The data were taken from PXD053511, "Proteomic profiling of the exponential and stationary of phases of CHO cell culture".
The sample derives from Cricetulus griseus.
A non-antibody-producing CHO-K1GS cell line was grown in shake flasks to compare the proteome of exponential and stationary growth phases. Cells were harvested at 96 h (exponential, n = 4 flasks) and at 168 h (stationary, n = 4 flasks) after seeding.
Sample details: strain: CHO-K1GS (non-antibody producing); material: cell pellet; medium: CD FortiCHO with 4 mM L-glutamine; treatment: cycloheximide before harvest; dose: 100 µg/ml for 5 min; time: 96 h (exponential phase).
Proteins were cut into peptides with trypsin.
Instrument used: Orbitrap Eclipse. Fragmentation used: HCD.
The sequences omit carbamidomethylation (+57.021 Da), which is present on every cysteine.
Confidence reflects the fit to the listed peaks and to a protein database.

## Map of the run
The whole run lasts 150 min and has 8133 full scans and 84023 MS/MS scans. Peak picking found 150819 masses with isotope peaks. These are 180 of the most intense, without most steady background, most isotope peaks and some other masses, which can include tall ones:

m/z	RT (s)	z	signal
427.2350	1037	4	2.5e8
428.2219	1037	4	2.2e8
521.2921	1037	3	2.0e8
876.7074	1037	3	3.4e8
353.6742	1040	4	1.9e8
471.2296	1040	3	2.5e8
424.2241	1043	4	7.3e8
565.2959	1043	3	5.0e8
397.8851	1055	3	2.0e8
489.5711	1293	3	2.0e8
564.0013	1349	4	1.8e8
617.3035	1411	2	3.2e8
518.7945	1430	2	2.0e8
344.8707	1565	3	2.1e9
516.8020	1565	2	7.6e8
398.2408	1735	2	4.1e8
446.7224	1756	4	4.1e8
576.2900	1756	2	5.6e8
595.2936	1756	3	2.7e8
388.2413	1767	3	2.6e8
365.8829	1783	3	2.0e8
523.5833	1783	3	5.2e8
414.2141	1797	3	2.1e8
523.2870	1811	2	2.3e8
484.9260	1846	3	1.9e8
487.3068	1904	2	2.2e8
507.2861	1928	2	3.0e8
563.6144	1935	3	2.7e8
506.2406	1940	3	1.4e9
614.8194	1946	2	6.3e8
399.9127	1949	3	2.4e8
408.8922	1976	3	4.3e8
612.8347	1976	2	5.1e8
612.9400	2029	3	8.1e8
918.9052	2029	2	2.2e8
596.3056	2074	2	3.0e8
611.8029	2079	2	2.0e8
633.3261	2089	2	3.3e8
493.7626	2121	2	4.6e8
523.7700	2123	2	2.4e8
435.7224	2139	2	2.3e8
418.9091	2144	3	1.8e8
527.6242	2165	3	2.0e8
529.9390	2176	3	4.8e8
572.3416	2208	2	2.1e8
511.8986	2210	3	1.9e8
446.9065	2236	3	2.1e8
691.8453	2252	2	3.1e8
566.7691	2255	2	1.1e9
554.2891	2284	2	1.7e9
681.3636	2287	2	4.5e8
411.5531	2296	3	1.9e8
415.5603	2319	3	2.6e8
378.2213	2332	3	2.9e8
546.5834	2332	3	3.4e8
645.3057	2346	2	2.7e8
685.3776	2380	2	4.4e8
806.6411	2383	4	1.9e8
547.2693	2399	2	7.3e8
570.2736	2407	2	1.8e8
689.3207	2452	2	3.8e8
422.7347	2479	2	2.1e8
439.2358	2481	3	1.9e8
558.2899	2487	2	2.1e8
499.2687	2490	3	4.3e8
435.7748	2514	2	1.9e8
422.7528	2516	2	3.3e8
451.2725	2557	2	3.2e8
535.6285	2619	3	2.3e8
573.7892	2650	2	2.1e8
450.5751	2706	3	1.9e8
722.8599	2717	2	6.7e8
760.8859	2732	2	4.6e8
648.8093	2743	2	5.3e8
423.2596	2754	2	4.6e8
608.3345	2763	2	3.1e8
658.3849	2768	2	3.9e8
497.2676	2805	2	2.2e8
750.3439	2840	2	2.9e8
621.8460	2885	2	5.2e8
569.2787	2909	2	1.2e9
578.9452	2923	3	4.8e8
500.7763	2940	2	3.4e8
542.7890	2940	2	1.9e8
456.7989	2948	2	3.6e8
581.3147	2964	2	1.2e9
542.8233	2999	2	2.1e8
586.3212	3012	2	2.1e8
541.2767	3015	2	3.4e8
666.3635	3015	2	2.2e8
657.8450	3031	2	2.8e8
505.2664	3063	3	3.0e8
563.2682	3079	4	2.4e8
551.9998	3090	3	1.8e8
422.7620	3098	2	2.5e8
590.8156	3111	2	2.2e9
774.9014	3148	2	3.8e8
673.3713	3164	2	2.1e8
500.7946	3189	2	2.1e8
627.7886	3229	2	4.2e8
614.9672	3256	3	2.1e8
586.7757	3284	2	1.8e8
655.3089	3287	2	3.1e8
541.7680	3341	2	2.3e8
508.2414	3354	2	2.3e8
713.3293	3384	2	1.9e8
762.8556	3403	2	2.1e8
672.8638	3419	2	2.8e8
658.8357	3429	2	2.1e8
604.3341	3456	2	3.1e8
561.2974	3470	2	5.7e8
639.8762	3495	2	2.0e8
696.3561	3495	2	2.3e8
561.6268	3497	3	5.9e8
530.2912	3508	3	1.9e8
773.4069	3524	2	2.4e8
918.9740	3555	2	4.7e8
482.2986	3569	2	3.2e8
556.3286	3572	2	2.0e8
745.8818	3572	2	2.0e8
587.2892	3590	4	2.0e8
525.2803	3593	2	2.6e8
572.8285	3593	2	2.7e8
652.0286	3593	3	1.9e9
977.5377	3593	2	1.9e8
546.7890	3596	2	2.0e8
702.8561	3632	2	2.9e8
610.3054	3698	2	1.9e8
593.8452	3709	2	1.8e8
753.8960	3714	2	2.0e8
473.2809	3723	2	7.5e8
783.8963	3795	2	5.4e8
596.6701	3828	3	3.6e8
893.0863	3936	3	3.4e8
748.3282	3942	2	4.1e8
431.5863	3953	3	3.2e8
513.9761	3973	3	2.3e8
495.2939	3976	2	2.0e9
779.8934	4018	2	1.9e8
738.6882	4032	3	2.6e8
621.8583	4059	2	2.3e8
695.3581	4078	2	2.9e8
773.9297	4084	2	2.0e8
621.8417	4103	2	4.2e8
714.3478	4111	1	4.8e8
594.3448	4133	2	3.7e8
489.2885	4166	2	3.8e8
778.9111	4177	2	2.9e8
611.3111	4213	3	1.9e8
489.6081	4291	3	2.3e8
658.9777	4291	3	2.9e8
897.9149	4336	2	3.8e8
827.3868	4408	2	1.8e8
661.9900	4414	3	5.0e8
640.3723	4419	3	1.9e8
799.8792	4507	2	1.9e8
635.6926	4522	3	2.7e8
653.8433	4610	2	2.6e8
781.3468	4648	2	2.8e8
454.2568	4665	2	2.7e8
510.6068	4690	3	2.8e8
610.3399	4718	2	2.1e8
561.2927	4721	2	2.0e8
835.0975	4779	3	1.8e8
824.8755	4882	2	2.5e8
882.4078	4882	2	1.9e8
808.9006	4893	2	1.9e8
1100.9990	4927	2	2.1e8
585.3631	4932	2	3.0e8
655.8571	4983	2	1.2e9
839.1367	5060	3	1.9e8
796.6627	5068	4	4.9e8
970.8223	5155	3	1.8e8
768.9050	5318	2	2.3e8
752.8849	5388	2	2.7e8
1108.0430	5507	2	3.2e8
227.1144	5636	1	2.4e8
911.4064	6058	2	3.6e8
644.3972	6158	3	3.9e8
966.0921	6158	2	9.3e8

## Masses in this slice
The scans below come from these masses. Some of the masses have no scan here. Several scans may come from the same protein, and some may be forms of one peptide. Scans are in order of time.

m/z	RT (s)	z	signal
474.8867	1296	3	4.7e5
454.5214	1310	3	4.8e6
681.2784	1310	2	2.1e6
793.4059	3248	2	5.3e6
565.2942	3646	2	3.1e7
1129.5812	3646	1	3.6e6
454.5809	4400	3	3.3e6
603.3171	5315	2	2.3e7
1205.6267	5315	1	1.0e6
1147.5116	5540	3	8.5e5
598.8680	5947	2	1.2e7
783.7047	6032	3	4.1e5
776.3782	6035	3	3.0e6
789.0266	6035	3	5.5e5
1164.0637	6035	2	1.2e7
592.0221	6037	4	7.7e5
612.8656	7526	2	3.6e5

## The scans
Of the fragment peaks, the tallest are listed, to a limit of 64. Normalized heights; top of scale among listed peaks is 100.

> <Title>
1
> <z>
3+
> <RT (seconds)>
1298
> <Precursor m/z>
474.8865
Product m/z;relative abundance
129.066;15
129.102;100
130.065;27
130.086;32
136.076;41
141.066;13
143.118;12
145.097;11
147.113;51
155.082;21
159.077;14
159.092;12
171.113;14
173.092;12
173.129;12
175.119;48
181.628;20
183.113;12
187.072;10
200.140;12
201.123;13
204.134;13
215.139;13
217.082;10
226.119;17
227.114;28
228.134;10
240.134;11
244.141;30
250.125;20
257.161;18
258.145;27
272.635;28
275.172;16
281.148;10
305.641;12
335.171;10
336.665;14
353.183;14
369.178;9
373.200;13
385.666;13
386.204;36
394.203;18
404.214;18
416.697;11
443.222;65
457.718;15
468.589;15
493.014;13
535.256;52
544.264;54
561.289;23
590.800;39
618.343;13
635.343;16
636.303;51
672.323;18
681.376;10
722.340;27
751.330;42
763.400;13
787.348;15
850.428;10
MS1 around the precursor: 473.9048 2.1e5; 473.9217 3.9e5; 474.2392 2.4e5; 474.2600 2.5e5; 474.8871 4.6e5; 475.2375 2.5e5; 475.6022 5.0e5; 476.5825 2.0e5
Rank 1: SRWNQDTMEQK [very strong]
Peak annotations: 129.102 = y1-H2O, 130.086 = y1-NH3, 147.113 = y1, 159.092 = Imm-W, 227.114 = b2-NH3, 244.141 = b2, 257.161 = y2-H2O, 258.145 = y2-NH3, 272.635 = b4(2+), 275.172 = y2, 336.665 = b5(2+), 385.666 = b6-NH3(2+), 386.204 = y3-H2O, 404.214 = y3, 535.256 = y4, 544.264 = b4, 636.303 = y5, 672.323 = b5, 751.330 = y6, 787.348 = b6

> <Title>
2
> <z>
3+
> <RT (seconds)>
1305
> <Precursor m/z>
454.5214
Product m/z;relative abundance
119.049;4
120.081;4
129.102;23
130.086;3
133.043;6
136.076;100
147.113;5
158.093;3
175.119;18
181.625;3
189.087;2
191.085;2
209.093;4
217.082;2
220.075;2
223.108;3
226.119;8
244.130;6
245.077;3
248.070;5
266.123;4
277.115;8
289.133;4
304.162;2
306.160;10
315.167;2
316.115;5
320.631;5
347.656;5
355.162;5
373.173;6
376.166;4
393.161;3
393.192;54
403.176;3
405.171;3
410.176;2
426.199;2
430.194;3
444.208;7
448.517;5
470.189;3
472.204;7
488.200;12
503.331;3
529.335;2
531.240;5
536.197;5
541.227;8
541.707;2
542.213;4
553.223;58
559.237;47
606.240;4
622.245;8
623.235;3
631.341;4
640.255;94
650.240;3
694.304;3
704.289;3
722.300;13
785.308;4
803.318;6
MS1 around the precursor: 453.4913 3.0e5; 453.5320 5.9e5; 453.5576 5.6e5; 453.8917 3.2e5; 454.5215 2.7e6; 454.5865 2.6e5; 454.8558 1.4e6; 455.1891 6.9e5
Rank 1: DKEDAYSCSMR [very strong]
Peak annotations: 133.043 = Imm-C(cam), 136.076 = Imm-Y, 158.093 = y1-NH3, 175.119 = y1, 217.082 = int(ED-CO), 220.075 = int(SC-CO), 226.119 = b2-H2O, 244.130 = b2, 245.077 = int(ED), 248.070 = int(SC), 277.115 = y4(2+), 289.133 = y2-NH3, 306.160 = y2, 316.115 = int(EDA), 320.631 = y5(2+), 355.162 = b3-H2O, 373.173 = b3, 376.166 = y3-NH3, 393.161 = y6-H2O(2+), 393.192 = y3, 405.171 = b7(2+), 444.208 = int(KEDA), 448.517 = p-H2O(3+), 470.189 = b4-H2O, 488.200 = b4, 531.240 = a5, 536.197 = y4-NH3, 541.227 = b5-H2O, 542.213 = b5-NH3, 553.223 = y4, 559.237 = b5, 622.245 = y5-H2O, 623.235 = y5-NH3, 640.255 = y5, 694.304 = a6, 704.289 = b6-H2O, 722.300 = b6, 785.308 = y6-H2O, 803.318 = y6

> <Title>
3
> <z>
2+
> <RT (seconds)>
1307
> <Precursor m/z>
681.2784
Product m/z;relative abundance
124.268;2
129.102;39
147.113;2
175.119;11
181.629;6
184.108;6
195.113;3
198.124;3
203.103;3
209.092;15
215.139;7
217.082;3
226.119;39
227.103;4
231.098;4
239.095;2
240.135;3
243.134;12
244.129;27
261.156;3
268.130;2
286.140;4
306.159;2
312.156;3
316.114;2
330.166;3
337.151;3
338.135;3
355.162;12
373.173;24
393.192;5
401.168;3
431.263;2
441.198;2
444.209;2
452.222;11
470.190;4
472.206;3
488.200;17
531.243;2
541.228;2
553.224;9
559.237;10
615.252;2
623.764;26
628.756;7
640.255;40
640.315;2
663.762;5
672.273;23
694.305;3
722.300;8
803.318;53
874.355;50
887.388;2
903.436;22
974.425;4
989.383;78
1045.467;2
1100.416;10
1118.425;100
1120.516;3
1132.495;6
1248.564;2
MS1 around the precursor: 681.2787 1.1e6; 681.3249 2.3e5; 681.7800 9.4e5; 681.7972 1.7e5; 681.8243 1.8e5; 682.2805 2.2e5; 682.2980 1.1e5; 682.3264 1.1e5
Same neutral mass as scan 2, at another charge and at about the same time. The peaks in common include scan 2's b5, b6, y1, y2, y3, y4, y5 and y6.
Rank 1: DKEDAYSCSMR [very strong]
Peak annotations: 175.119 = y1, 226.119 = b2-H2O, 227.103 = b2-NH3, 244.129 = b2, 306.159 = y2, 316.114 = int(EDA), 355.162 = b3-H2O, 373.173 = b3, 393.192 = y3, 444.209 = int(KEDA), 470.190 = b4-H2O, 488.200 = b4, 531.243 = a5, 541.228 = b5-H2O, 553.224 = y4, 559.237 = b5, 615.252 = y10-NH3(2+), 623.764 = y10(2+), 640.255 = y5, 672.273 = p-H2O(2+), 694.305 = a6, 722.300 = b6, 803.318 = y6, 874.355 = y7, 989.383 = y8, 1100.416 = y9-H2O, 1118.425 = y9

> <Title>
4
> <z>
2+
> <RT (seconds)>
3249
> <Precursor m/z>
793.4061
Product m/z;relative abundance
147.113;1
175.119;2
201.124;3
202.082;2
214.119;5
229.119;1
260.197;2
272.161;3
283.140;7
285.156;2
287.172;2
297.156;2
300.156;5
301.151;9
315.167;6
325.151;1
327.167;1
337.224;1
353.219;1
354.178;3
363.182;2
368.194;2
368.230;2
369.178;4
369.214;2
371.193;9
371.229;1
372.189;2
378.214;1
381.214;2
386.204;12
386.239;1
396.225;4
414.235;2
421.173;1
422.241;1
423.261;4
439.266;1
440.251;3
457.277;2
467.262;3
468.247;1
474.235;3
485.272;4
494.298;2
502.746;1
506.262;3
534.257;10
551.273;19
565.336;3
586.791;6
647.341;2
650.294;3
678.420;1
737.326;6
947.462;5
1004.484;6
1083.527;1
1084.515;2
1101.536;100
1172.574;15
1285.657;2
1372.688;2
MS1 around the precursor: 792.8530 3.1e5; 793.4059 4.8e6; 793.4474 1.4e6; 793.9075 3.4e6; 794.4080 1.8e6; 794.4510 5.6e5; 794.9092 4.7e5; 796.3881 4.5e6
Rank 1: VNSLAPGPISGTEGMR [very strong]
Peak annotations: 175.119 = y1, 201.124 = int(SL), 202.082 = int(NS), 214.119 = b2, 272.161 = int(SLA), 283.140 = b3-H2O, 297.156 = int(NSL-H2O), 301.151 = b3, 315.167 = int(NSL), 363.182 = y3, 369.214 = int(SLAP), 386.204 = int(NSLA), 386.239 = a4, 396.225 = b4-H2O, 414.235 = b4, 457.277 = a5, 467.262 = b5-H2O, 468.247 = b5-NH3, 474.235 = y9(2+), 485.272 = b5, 502.746 = y10(2+), 551.273 = y11(2+), 586.791 = y12(2+), 650.294 = y6, 737.326 = y7, 947.462 = y9, 1004.484 = y10, 1083.527 = y11-H2O, 1084.515 = y11-NH3, 1101.536 = y11, 1172.574 = y12, 1285.657 = y13, 1372.688 = y14

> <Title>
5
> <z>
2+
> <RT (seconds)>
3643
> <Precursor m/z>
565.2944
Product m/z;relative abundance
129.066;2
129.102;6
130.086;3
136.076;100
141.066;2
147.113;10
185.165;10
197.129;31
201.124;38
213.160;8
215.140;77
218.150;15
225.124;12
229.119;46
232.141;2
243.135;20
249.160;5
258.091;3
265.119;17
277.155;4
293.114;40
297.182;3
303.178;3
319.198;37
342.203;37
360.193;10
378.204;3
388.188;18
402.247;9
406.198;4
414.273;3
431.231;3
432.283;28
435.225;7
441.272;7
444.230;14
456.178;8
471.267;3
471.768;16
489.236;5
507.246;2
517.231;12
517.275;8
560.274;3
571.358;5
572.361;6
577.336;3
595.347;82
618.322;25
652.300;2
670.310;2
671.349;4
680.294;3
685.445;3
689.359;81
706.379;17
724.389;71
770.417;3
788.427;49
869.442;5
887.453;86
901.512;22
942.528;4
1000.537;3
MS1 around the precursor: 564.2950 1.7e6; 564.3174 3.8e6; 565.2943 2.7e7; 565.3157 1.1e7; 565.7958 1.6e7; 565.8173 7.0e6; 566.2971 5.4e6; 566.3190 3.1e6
Rank 1: ELYEYLTAK [very strong]
Peak annotations: 129.102 = y1-H2O, 130.086 = y1-NH3, 136.076 = Imm-Y, 147.113 = y1, 201.124 = y2-NH3, 215.140 = a2, 218.150 = y2, 225.124 = b2-H2O, 243.135 = b2, 249.160 = int(LY-CO), 265.119 = int(YE-CO), 277.155 = int(LY), 293.114 = int(YE), 319.198 = y3, 378.204 = a3, 388.188 = b3-H2O, 406.198 = b3, 414.273 = y4-H2O, 432.283 = y4, 435.225 = y7-H2O(2+), 444.230 = y7(2+), 456.178 = int(YEY), 507.246 = int(EYLT), 517.231 = b4-H2O, 577.336 = y5-H2O, 595.347 = y5, 680.294 = b5-H2O, 706.379 = y6-H2O, 724.389 = y6, 869.442 = y7-H2O, 887.453 = y7, 1000.537 = y8
Probable second peptide in the scan: DILVATDVAGR [z=2] - 229.119 = b2, 232.141 = y2, 303.178 = y3, 342.203 = b3, 402.247 = y4, 441.272 = b4, 517.275 = y5, 618.322 = y6, 689.359 = y7, 788.427 = y8, 901.512 = y9

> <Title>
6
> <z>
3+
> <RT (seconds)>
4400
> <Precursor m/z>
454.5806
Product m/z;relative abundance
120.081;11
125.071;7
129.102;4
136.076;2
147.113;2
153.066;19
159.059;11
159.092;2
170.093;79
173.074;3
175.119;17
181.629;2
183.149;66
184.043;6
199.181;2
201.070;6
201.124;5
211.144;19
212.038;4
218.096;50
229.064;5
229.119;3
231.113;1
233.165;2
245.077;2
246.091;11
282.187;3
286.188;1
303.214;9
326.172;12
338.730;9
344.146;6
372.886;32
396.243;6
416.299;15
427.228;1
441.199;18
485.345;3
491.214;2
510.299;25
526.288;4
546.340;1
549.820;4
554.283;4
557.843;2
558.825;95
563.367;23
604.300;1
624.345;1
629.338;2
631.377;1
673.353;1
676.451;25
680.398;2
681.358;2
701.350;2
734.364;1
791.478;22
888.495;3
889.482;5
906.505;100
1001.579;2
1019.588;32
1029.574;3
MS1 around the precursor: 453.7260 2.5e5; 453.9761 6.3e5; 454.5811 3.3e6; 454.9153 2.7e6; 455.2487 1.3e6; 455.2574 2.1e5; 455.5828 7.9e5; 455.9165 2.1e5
Rank 1: NMPIDDLFLKR [very strong]
Peak annotations: 120.081 = Imm-F, 175.119 = y1, 183.149 = int(PI-CO), 201.124 = int(ID-CO), 211.144 = int(PI), 218.096 = a2, 229.064 = b2-NH3, 229.119 = int(ID), 246.091 = b2, 282.187 = y4(2+), 286.188 = y2-NH3, 303.214 = y2, 326.172 = int(PID), 338.730 = y5(2+), 344.146 = int(IDD), 372.886 = y9(3+), 396.243 = y6(2+), 416.299 = y3, 441.199 = int(PIDD), 491.214 = int(DDLF), 510.299 = y8(2+), 546.340 = y4-NH3, 549.820 = y9-H2O(2+), 554.283 = int(PIDDL), 558.825 = y9(2+), 563.367 = y4, 624.345 = y10(2+), 676.451 = y5, 701.350 = int(PIDDLF), 791.478 = y6, 888.495 = y7-H2O, 889.482 = y7-NH3, 906.505 = y7, 1001.579 = y8-H2O, 1019.588 = y8

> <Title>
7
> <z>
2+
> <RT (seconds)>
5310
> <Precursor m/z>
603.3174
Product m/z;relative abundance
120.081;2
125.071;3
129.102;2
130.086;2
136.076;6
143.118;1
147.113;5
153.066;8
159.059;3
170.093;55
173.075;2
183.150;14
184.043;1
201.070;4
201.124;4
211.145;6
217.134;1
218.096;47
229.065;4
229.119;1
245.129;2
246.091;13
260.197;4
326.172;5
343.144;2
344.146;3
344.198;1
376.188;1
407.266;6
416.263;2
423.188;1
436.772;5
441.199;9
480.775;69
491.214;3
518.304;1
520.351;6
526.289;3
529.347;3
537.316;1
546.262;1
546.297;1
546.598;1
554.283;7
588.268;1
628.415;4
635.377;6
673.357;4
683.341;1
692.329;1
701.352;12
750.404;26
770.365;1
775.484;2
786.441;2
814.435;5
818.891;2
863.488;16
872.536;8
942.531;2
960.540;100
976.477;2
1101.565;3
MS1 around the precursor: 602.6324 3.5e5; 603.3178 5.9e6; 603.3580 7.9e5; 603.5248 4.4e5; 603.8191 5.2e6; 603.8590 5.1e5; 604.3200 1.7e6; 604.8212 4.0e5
Against scan 6, this peptide measures about 156.10 Da lighter. Recurring here: that scan's b2. Shifted by that mass: that scan's y2 to 147.113 (y1 here), y3 to 260.197 (y2 here), y4 to 407.266 (y3 here), y5 to 520.351 (y4 here), y6 to 635.377 (y5 here).
Rank 1: NMPIDDLFLK [very strong]
Peak annotations: 120.081 = Imm-F, 129.102 = y1-H2O, 130.086 = y1-NH3, 147.113 = y1, 183.150 = int(PI-CO), 201.124 = int(ID-CO), 211.145 = int(PI), 218.096 = a2, 229.065 = b2-NH3, 229.119 = int(ID), 246.091 = b2, 260.197 = y2, 326.172 = int(PID), 343.144 = b3, 344.146 = int(IDD), 376.188 = int(DLF), 407.266 = y3, 441.199 = int(PIDD), 480.775 = y8(2+), 491.214 = int(DDLF), 520.351 = y4, 546.297 = y9(2+), 554.283 = int(PIDDL), 635.377 = y5, 701.352 = int(PIDDLF), 750.404 = y6, 863.488 = y7, 942.531 = y8-H2O, 960.540 = y8

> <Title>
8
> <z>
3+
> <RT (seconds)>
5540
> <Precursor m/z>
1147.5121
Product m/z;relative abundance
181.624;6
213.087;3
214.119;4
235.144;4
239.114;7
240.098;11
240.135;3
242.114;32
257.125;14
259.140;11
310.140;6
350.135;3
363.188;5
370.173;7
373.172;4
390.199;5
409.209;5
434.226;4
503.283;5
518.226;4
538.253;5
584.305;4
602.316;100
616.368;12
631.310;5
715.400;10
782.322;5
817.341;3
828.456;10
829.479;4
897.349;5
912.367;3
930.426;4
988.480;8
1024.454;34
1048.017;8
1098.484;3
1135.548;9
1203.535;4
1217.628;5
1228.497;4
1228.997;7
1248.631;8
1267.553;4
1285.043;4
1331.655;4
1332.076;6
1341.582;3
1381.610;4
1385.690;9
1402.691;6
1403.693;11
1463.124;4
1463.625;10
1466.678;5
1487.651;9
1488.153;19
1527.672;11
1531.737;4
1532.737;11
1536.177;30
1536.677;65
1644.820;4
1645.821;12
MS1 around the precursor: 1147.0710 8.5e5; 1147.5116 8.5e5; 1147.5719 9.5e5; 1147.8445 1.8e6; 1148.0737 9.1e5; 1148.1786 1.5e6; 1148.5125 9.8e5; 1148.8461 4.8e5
Rank 1: [Acetyl]-AQQPPDVEEDDCLSEYHHLFCPDLLQDK [very strong]
Peak annotations: 214.119 = a2, 242.114 = b2, 310.140 = int(PPD), 370.173 = b3, 373.172 = y3-NH3, 390.199 = y3, 409.209 = int(PPDV), 503.283 = y4, 538.253 = int(PPDVE), 616.368 = y5, 828.456 = y7, 988.480 = y8, 1024.454 = y25(3+), 1135.548 = y9, 1248.631 = y10, 1267.553 = y20(2+), 1332.076 = y21(2+), 1381.610 = y22(2+), 1385.690 = y11, 1487.651 = y24(2+), 1488.153 = y24(2+) iso1, 1527.672 = y25-NH3(2+), 1536.177 = y25(2+), 1536.677 = y25(2+) iso1
Probable second peptide in the scan: VYEGSILEADCDILIPAASEK [z=2] - 363.188 = y3, 434.226 = y4, 602.316 = y6, 715.400 = y7, 1331.655 = y12, 1402.691 = y13, 1531.737 = y14, 1644.820 = y15

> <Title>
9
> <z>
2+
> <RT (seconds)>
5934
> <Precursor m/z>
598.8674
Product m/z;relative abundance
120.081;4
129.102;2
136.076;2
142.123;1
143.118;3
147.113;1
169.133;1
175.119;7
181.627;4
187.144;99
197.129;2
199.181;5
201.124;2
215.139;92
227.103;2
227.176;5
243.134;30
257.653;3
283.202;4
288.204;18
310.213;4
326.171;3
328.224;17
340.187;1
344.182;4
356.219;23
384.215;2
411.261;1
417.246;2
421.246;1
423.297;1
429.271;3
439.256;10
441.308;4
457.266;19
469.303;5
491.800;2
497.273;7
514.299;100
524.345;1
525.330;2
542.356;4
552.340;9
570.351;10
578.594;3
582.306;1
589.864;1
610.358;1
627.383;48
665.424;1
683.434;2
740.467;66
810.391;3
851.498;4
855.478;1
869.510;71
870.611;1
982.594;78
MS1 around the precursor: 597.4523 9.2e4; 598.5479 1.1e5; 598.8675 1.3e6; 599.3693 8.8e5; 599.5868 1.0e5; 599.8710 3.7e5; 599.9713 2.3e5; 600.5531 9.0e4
Rank 1: TLLELIPELR [very strong]
Peak annotations: 175.119 = y1, 187.144 = a2, 197.129 = b2-H2O, 199.181 = int(LL-CO), 215.139 = b2, 227.103 = int(PE), 227.176 = int(LL), 243.134 = int(LE), 288.204 = y2, 310.213 = b3-H2O, 328.224 = b3, 340.187 = int(IPE), 356.219 = int(LLE), 417.246 = y3, 429.271 = a4, 439.256 = b4-H2O, 457.266 = b4, 469.303 = int(LLEL), 491.800 = y8(2+), 497.273 = y4-NH3, 514.299 = y4, 542.356 = a5, 552.340 = b5-H2O, 570.351 = b5, 589.864 = p-H2O(2+), 610.358 = y5-NH3, 627.383 = y5, 665.424 = b6-H2O, 683.434 = b6, 740.467 = y6, 851.498 = y7-H2O, 869.510 = y7, 982.594 = y8

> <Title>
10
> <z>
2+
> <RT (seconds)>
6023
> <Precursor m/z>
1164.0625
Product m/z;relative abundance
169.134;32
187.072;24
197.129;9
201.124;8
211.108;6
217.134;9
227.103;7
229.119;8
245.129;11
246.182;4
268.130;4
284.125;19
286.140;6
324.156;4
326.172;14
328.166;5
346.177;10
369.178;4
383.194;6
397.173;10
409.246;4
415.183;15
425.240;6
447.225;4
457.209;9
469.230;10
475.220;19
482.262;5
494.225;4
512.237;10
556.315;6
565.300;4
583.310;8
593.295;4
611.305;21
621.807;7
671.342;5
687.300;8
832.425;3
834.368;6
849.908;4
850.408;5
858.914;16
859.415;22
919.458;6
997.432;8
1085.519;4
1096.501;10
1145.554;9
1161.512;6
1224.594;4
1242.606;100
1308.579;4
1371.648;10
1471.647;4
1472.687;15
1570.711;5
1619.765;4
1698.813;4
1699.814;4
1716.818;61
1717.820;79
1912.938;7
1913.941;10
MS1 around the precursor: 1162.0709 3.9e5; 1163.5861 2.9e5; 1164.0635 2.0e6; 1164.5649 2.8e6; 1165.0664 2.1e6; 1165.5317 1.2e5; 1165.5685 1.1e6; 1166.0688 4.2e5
Rank 1: EVGEPVPFTEPPESFEFYVK [very strong]
Peak annotations: 169.134 = int(PV-CO), 187.072 = int(GE), 197.129 = int(PV), 201.124 = a2, 211.108 = b2-H2O, 217.134 = int(PF-CO), 227.103 = int(EP), 229.119 = b2, 245.129 = int(PF), 246.182 = y2, 268.130 = b3-H2O, 284.125 = int(GEP), 286.140 = b3, 324.156 = int(EPP), 326.172 = int(EPV), 328.166 = int(PFT-H2O), 346.177 = int(PFT), 383.194 = int(VGEP), 397.173 = b4-H2O, 409.246 = y3, 415.183 = b4, 475.220 = int(PFTE), 494.225 = b5-H2O, 512.237 = b5, 556.315 = y4, 583.310 = a6, 593.295 = b6-H2O, 611.305 = b6, 621.807 = y10(2+), 671.342 = int(PVPFTE), 687.300 = int(PPESFE), 832.425 = y6, 849.908 = y14-H2O(2+), 850.408 = y14-H2O(2+) iso1, 858.914 = y14(2+), 859.415 = y14(2+) iso1, 919.458 = y7, 1085.519 = b10, 1145.554 = y9, 1224.594 = y10-H2O, 1242.606 = y10, 1371.648 = y11, 1472.687 = y12, 1619.765 = y13, 1698.813 = y14-H2O, 1699.814 = y14-H2O iso1, 1716.818 = y14, 1717.820 = y14 iso1, 1912.938 = y16, 1913.941 = y16 iso1

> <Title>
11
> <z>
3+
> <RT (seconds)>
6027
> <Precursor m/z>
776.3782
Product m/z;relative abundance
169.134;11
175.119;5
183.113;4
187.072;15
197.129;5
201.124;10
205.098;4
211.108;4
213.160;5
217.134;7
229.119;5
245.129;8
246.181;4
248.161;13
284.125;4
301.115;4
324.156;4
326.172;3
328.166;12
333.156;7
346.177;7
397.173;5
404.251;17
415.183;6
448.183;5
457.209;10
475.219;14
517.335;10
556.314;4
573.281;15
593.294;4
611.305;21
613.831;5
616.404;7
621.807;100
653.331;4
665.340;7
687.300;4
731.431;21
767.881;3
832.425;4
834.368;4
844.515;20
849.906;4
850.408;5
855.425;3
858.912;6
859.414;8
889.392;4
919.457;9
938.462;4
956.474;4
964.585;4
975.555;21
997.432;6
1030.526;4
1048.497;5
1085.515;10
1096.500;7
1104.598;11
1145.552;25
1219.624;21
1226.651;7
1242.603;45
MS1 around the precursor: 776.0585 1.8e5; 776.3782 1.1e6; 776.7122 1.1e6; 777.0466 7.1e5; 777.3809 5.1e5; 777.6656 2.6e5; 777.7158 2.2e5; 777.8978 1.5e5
Same neutral mass as scan 10, at another charge and at about the same time. The peaks in common include that scan's y2, y4, y6, y7, y9, y10, y10(2+) and y14(2+).
Rank 1: EVGEPVPFTEPPESFEFYVK [very strong]
Peak annotations: 169.134 = int(PV-CO), 187.072 = int(GE), 197.129 = int(PV), 201.124 = a2, 211.108 = b2-H2O, 217.134 = int(PF-CO), 229.119 = b2, 245.129 = int(PF), 246.181 = y2, 284.125 = int(GEP), 324.156 = int(EPP), 326.172 = int(EPV), 328.166 = int(PFT-H2O), 346.177 = int(PFT), 397.173 = b4-H2O, 415.183 = b4, 475.219 = int(PFTE), 556.314 = y4, 573.281 = y9(2+), 593.294 = b6-H2O, 611.305 = b6, 621.807 = y10(2+), 687.300 = int(PPESFE), 832.425 = y6, 849.906 = y14-H2O(2+), 850.408 = y14-H2O(2+) iso1, 855.425 = b8, 858.912 = y14(2+), 859.414 = y14(2+) iso1, 919.457 = y7, 938.462 = b9-H2O, 956.474 = b9, 1048.497 = y8, 1085.515 = b10, 1145.552 = y9, 1242.603 = y10

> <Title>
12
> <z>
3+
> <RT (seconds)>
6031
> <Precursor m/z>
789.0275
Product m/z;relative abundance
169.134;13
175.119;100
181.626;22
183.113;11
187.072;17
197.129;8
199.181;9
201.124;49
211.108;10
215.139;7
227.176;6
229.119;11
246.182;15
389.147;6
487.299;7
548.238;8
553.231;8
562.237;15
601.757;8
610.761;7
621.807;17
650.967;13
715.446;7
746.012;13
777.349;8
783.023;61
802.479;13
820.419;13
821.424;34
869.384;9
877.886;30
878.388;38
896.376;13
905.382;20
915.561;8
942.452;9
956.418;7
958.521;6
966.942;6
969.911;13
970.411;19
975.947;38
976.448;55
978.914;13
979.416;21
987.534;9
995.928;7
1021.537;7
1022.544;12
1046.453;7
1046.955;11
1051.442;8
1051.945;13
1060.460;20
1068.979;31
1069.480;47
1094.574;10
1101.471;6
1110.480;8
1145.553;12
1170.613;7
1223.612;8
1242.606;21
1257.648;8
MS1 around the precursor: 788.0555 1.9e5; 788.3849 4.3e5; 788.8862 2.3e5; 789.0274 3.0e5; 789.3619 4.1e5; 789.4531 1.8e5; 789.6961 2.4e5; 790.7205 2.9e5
Rank 1: EVGEPVPFTEPPESFEFYVK with a calcium ion in place of two protons (+37.947 Da); the site is not settled [weak]
Peak annotations: 201.124 = a2, 211.108 = b2-H2O, 229.119 = b2, 246.182 = y2, 621.807 = y10(2+), 746.012 = y19(3+), 783.023 = p-H2O(3+), 877.886 = y14(2+), 878.388 = y14(2+) iso1, 966.942 = y16-H2O(2+), 975.947 = y16(2+), 976.448 = y16(2+) iso1, 1060.460 = y18-NH3(2+), 1068.979 = y18(2+), 1069.480 = y18(2+) iso1, 1145.553 = y9, 1242.606 = y10

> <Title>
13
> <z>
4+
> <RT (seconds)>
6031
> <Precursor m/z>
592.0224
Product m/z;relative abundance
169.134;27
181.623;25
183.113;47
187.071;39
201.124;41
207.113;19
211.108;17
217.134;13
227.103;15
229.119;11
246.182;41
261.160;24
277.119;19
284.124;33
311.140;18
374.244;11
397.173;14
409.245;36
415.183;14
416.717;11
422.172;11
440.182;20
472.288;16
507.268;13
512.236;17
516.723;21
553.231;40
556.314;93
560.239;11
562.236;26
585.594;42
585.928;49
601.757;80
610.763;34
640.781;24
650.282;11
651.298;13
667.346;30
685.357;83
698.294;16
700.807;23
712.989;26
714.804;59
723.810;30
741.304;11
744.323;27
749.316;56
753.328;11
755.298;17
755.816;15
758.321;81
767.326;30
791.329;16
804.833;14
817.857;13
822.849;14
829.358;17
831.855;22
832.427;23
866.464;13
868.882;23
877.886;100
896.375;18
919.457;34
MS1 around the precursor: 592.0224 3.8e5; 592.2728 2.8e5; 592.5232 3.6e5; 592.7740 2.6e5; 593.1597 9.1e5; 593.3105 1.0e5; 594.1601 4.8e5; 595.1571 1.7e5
Compared with scan 11, the neutral mass is about 37.95 Da heavier. Recurring here: scan 11's b2, b4, y2, y4, y6 and y7. Shifted by that mass, divided by the ion's charge: that scan's y14(2+) to 877.886.
Rank 1: EVGEPVPFTEPPESFEFYVK and a calcium ion in place of two protons (+37.947 Da), position not fixed by the fragments [strong]
Peak annotations: 201.124 = a2, 211.108 = b2-H2O, 229.119 = b2, 246.182 = y2, 284.124 = int(GEP), 397.173 = b4-H2O, 409.245 = y3, 415.183 = b4, 416.717 = y6(2+), 422.172 = int(EFY-H2O), 440.182 = int(EFY), 512.236 = b5, 556.314 = y4, 667.346 = y5-H2O, 685.357 = y5, 829.358 = y13(2+), 832.427 = y6, 868.882 = y14-H2O(2+), 877.886 = y14(2+), 919.457 = y7

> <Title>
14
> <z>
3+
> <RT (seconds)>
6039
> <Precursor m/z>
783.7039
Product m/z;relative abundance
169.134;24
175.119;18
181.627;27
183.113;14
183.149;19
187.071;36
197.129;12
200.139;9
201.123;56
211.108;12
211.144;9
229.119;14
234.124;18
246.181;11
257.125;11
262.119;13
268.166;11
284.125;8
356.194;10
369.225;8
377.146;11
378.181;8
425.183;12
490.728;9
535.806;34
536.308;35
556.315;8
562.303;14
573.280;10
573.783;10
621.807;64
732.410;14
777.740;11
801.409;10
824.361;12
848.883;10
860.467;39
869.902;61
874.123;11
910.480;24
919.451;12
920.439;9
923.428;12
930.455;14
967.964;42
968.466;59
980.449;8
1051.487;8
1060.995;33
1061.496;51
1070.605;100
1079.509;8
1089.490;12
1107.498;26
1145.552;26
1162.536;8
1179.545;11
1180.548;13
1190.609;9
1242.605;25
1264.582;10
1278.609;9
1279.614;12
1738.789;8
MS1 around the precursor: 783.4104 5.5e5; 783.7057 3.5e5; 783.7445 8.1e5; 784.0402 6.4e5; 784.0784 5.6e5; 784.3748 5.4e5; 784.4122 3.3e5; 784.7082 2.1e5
Rank 1: EVGEPVPFTEPPESFEFYVK plus a sodium ion in place of a proton (+21.982 Da), site not determined [weak]
Peak annotations: 201.123 = a2, 211.108 = b2-H2O, 229.119 = b2, 246.181 = y2, 284.125 = int(GEP), 556.315 = y4, 573.280 = y9(2+), 573.783 = y9(2+) iso1, 621.807 = y10(2+), 869.902 = y14(2+), 919.451 = y7, 967.964 = y16(2+), 968.466 = y16(2+) iso1, 1060.995 = y18(2+), 1061.496 = y18(2+) iso1, 1079.509 = a10, 1089.490 = b10-H2O, 1107.498 = b10, 1145.552 = y9, 1242.605 = y10, 1738.789 = y14

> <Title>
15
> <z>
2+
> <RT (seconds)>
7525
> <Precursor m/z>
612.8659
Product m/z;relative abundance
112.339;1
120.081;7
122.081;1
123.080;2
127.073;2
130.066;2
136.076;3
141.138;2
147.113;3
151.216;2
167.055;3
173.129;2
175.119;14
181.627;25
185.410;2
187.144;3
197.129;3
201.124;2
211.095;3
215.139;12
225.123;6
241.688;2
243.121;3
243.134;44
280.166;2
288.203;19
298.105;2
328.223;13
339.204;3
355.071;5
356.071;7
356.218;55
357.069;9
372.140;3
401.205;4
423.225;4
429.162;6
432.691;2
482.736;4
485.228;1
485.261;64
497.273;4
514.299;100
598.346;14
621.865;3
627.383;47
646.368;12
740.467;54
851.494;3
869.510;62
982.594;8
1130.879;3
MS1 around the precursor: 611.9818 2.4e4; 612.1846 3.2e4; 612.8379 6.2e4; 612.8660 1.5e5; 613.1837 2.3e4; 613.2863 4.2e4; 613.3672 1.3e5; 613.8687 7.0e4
Against scan 9, this peptide measures about 28.00 Da heavier. Recurring here: that scan's y1, y2, y4, y5, y6, y7 and y8. Shifted by that mass: scan 9's b2 to 243.134, b3 to 356.218, b4 to 485.261, b5 to 598.346.
Rank 1: [Formyl]-TLLELIPELR [strong]
Peak annotations: 175.119 = y1, 215.139 = a2, 225.123 = b2-H2O, 243.134 = b2, 288.203 = y2, 328.223 = a3, 356.218 = b3, 485.261 = b4, 497.273 = y4-NH3, 514.299 = y4, 598.346 = b5, 627.383 = y5, 740.467 = y6, 851.494 = y7-H2O, 869.510 = y7, 982.594 = y8

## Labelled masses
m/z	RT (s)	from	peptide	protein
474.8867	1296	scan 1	SRWNQDTMEQK	Sf1
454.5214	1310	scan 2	DKEDAYSCSMR	Lrpprc
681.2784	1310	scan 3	DKEDAYSCSMR	Lrpprc
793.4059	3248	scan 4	VNSLAPGPISGTEGMR	Decr2
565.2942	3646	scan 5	ELYEYLTAK	Lrpprc
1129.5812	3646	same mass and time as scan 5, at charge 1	ELYEYLTAK	Lrpprc
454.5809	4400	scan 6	NMPIDDLFLKR	Lrpprc
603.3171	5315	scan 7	NMPIDDLFLK	Lrpprc
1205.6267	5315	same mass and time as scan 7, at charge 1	NMPIDDLFLK	Lrpprc
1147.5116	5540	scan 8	[Acetyl]-AQQPPDVEEDDCLSEYHHLFCPDLLQDK	Decr2
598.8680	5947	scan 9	TLLELIPELR	Lrpprc
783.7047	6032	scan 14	EVGEPVPFTEPPESFEFYVK, carrying a sodium ion in place of a proton (+21.982 Da) at an undetermined site (only a guess)	Lrpprc, if the peptide is right
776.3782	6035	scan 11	EVGEPVPFTEPPESFEFYVK	Lrpprc
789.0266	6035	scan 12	EVGEPVPFTEPPESFEFYVK with a calcium ion in place of two protons (+37.947 Da) (unlocalised) (only a guess)	Lrpprc, if the peptide is right
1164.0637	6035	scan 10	EVGEPVPFTEPPESFEFYVK	Lrpprc
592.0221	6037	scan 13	EVGEPVPFTEPPESFEFYVK, carrying a calcium ion in place of two protons (+37.947 Da) at an undetermined site	Lrpprc
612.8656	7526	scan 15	[Formyl]-TLLELIPELR	Lrpprc

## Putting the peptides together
- Scans 2, 3, 5, 6, 7, 9, 10, 11, 13 and 15: 6 peptides of Leucine-rich PPR motif-containing protein, mitochondrial (Lrpprc, G3GV47). These scans cover residues 1304-1324, 1337-1356 and 1363-1382 of its 1392 residues. Scans 12 and 14 may belong here too.
- Scans 4 and 8: 2 peptides of Peroxisomal 2,4-dienoyl-CoA reductase [(3E)-enoyl-CoA-producing] (Decr2, A0A9J7KBN5). These scans cover residues 40-67 and 241-256 of its 330 residues.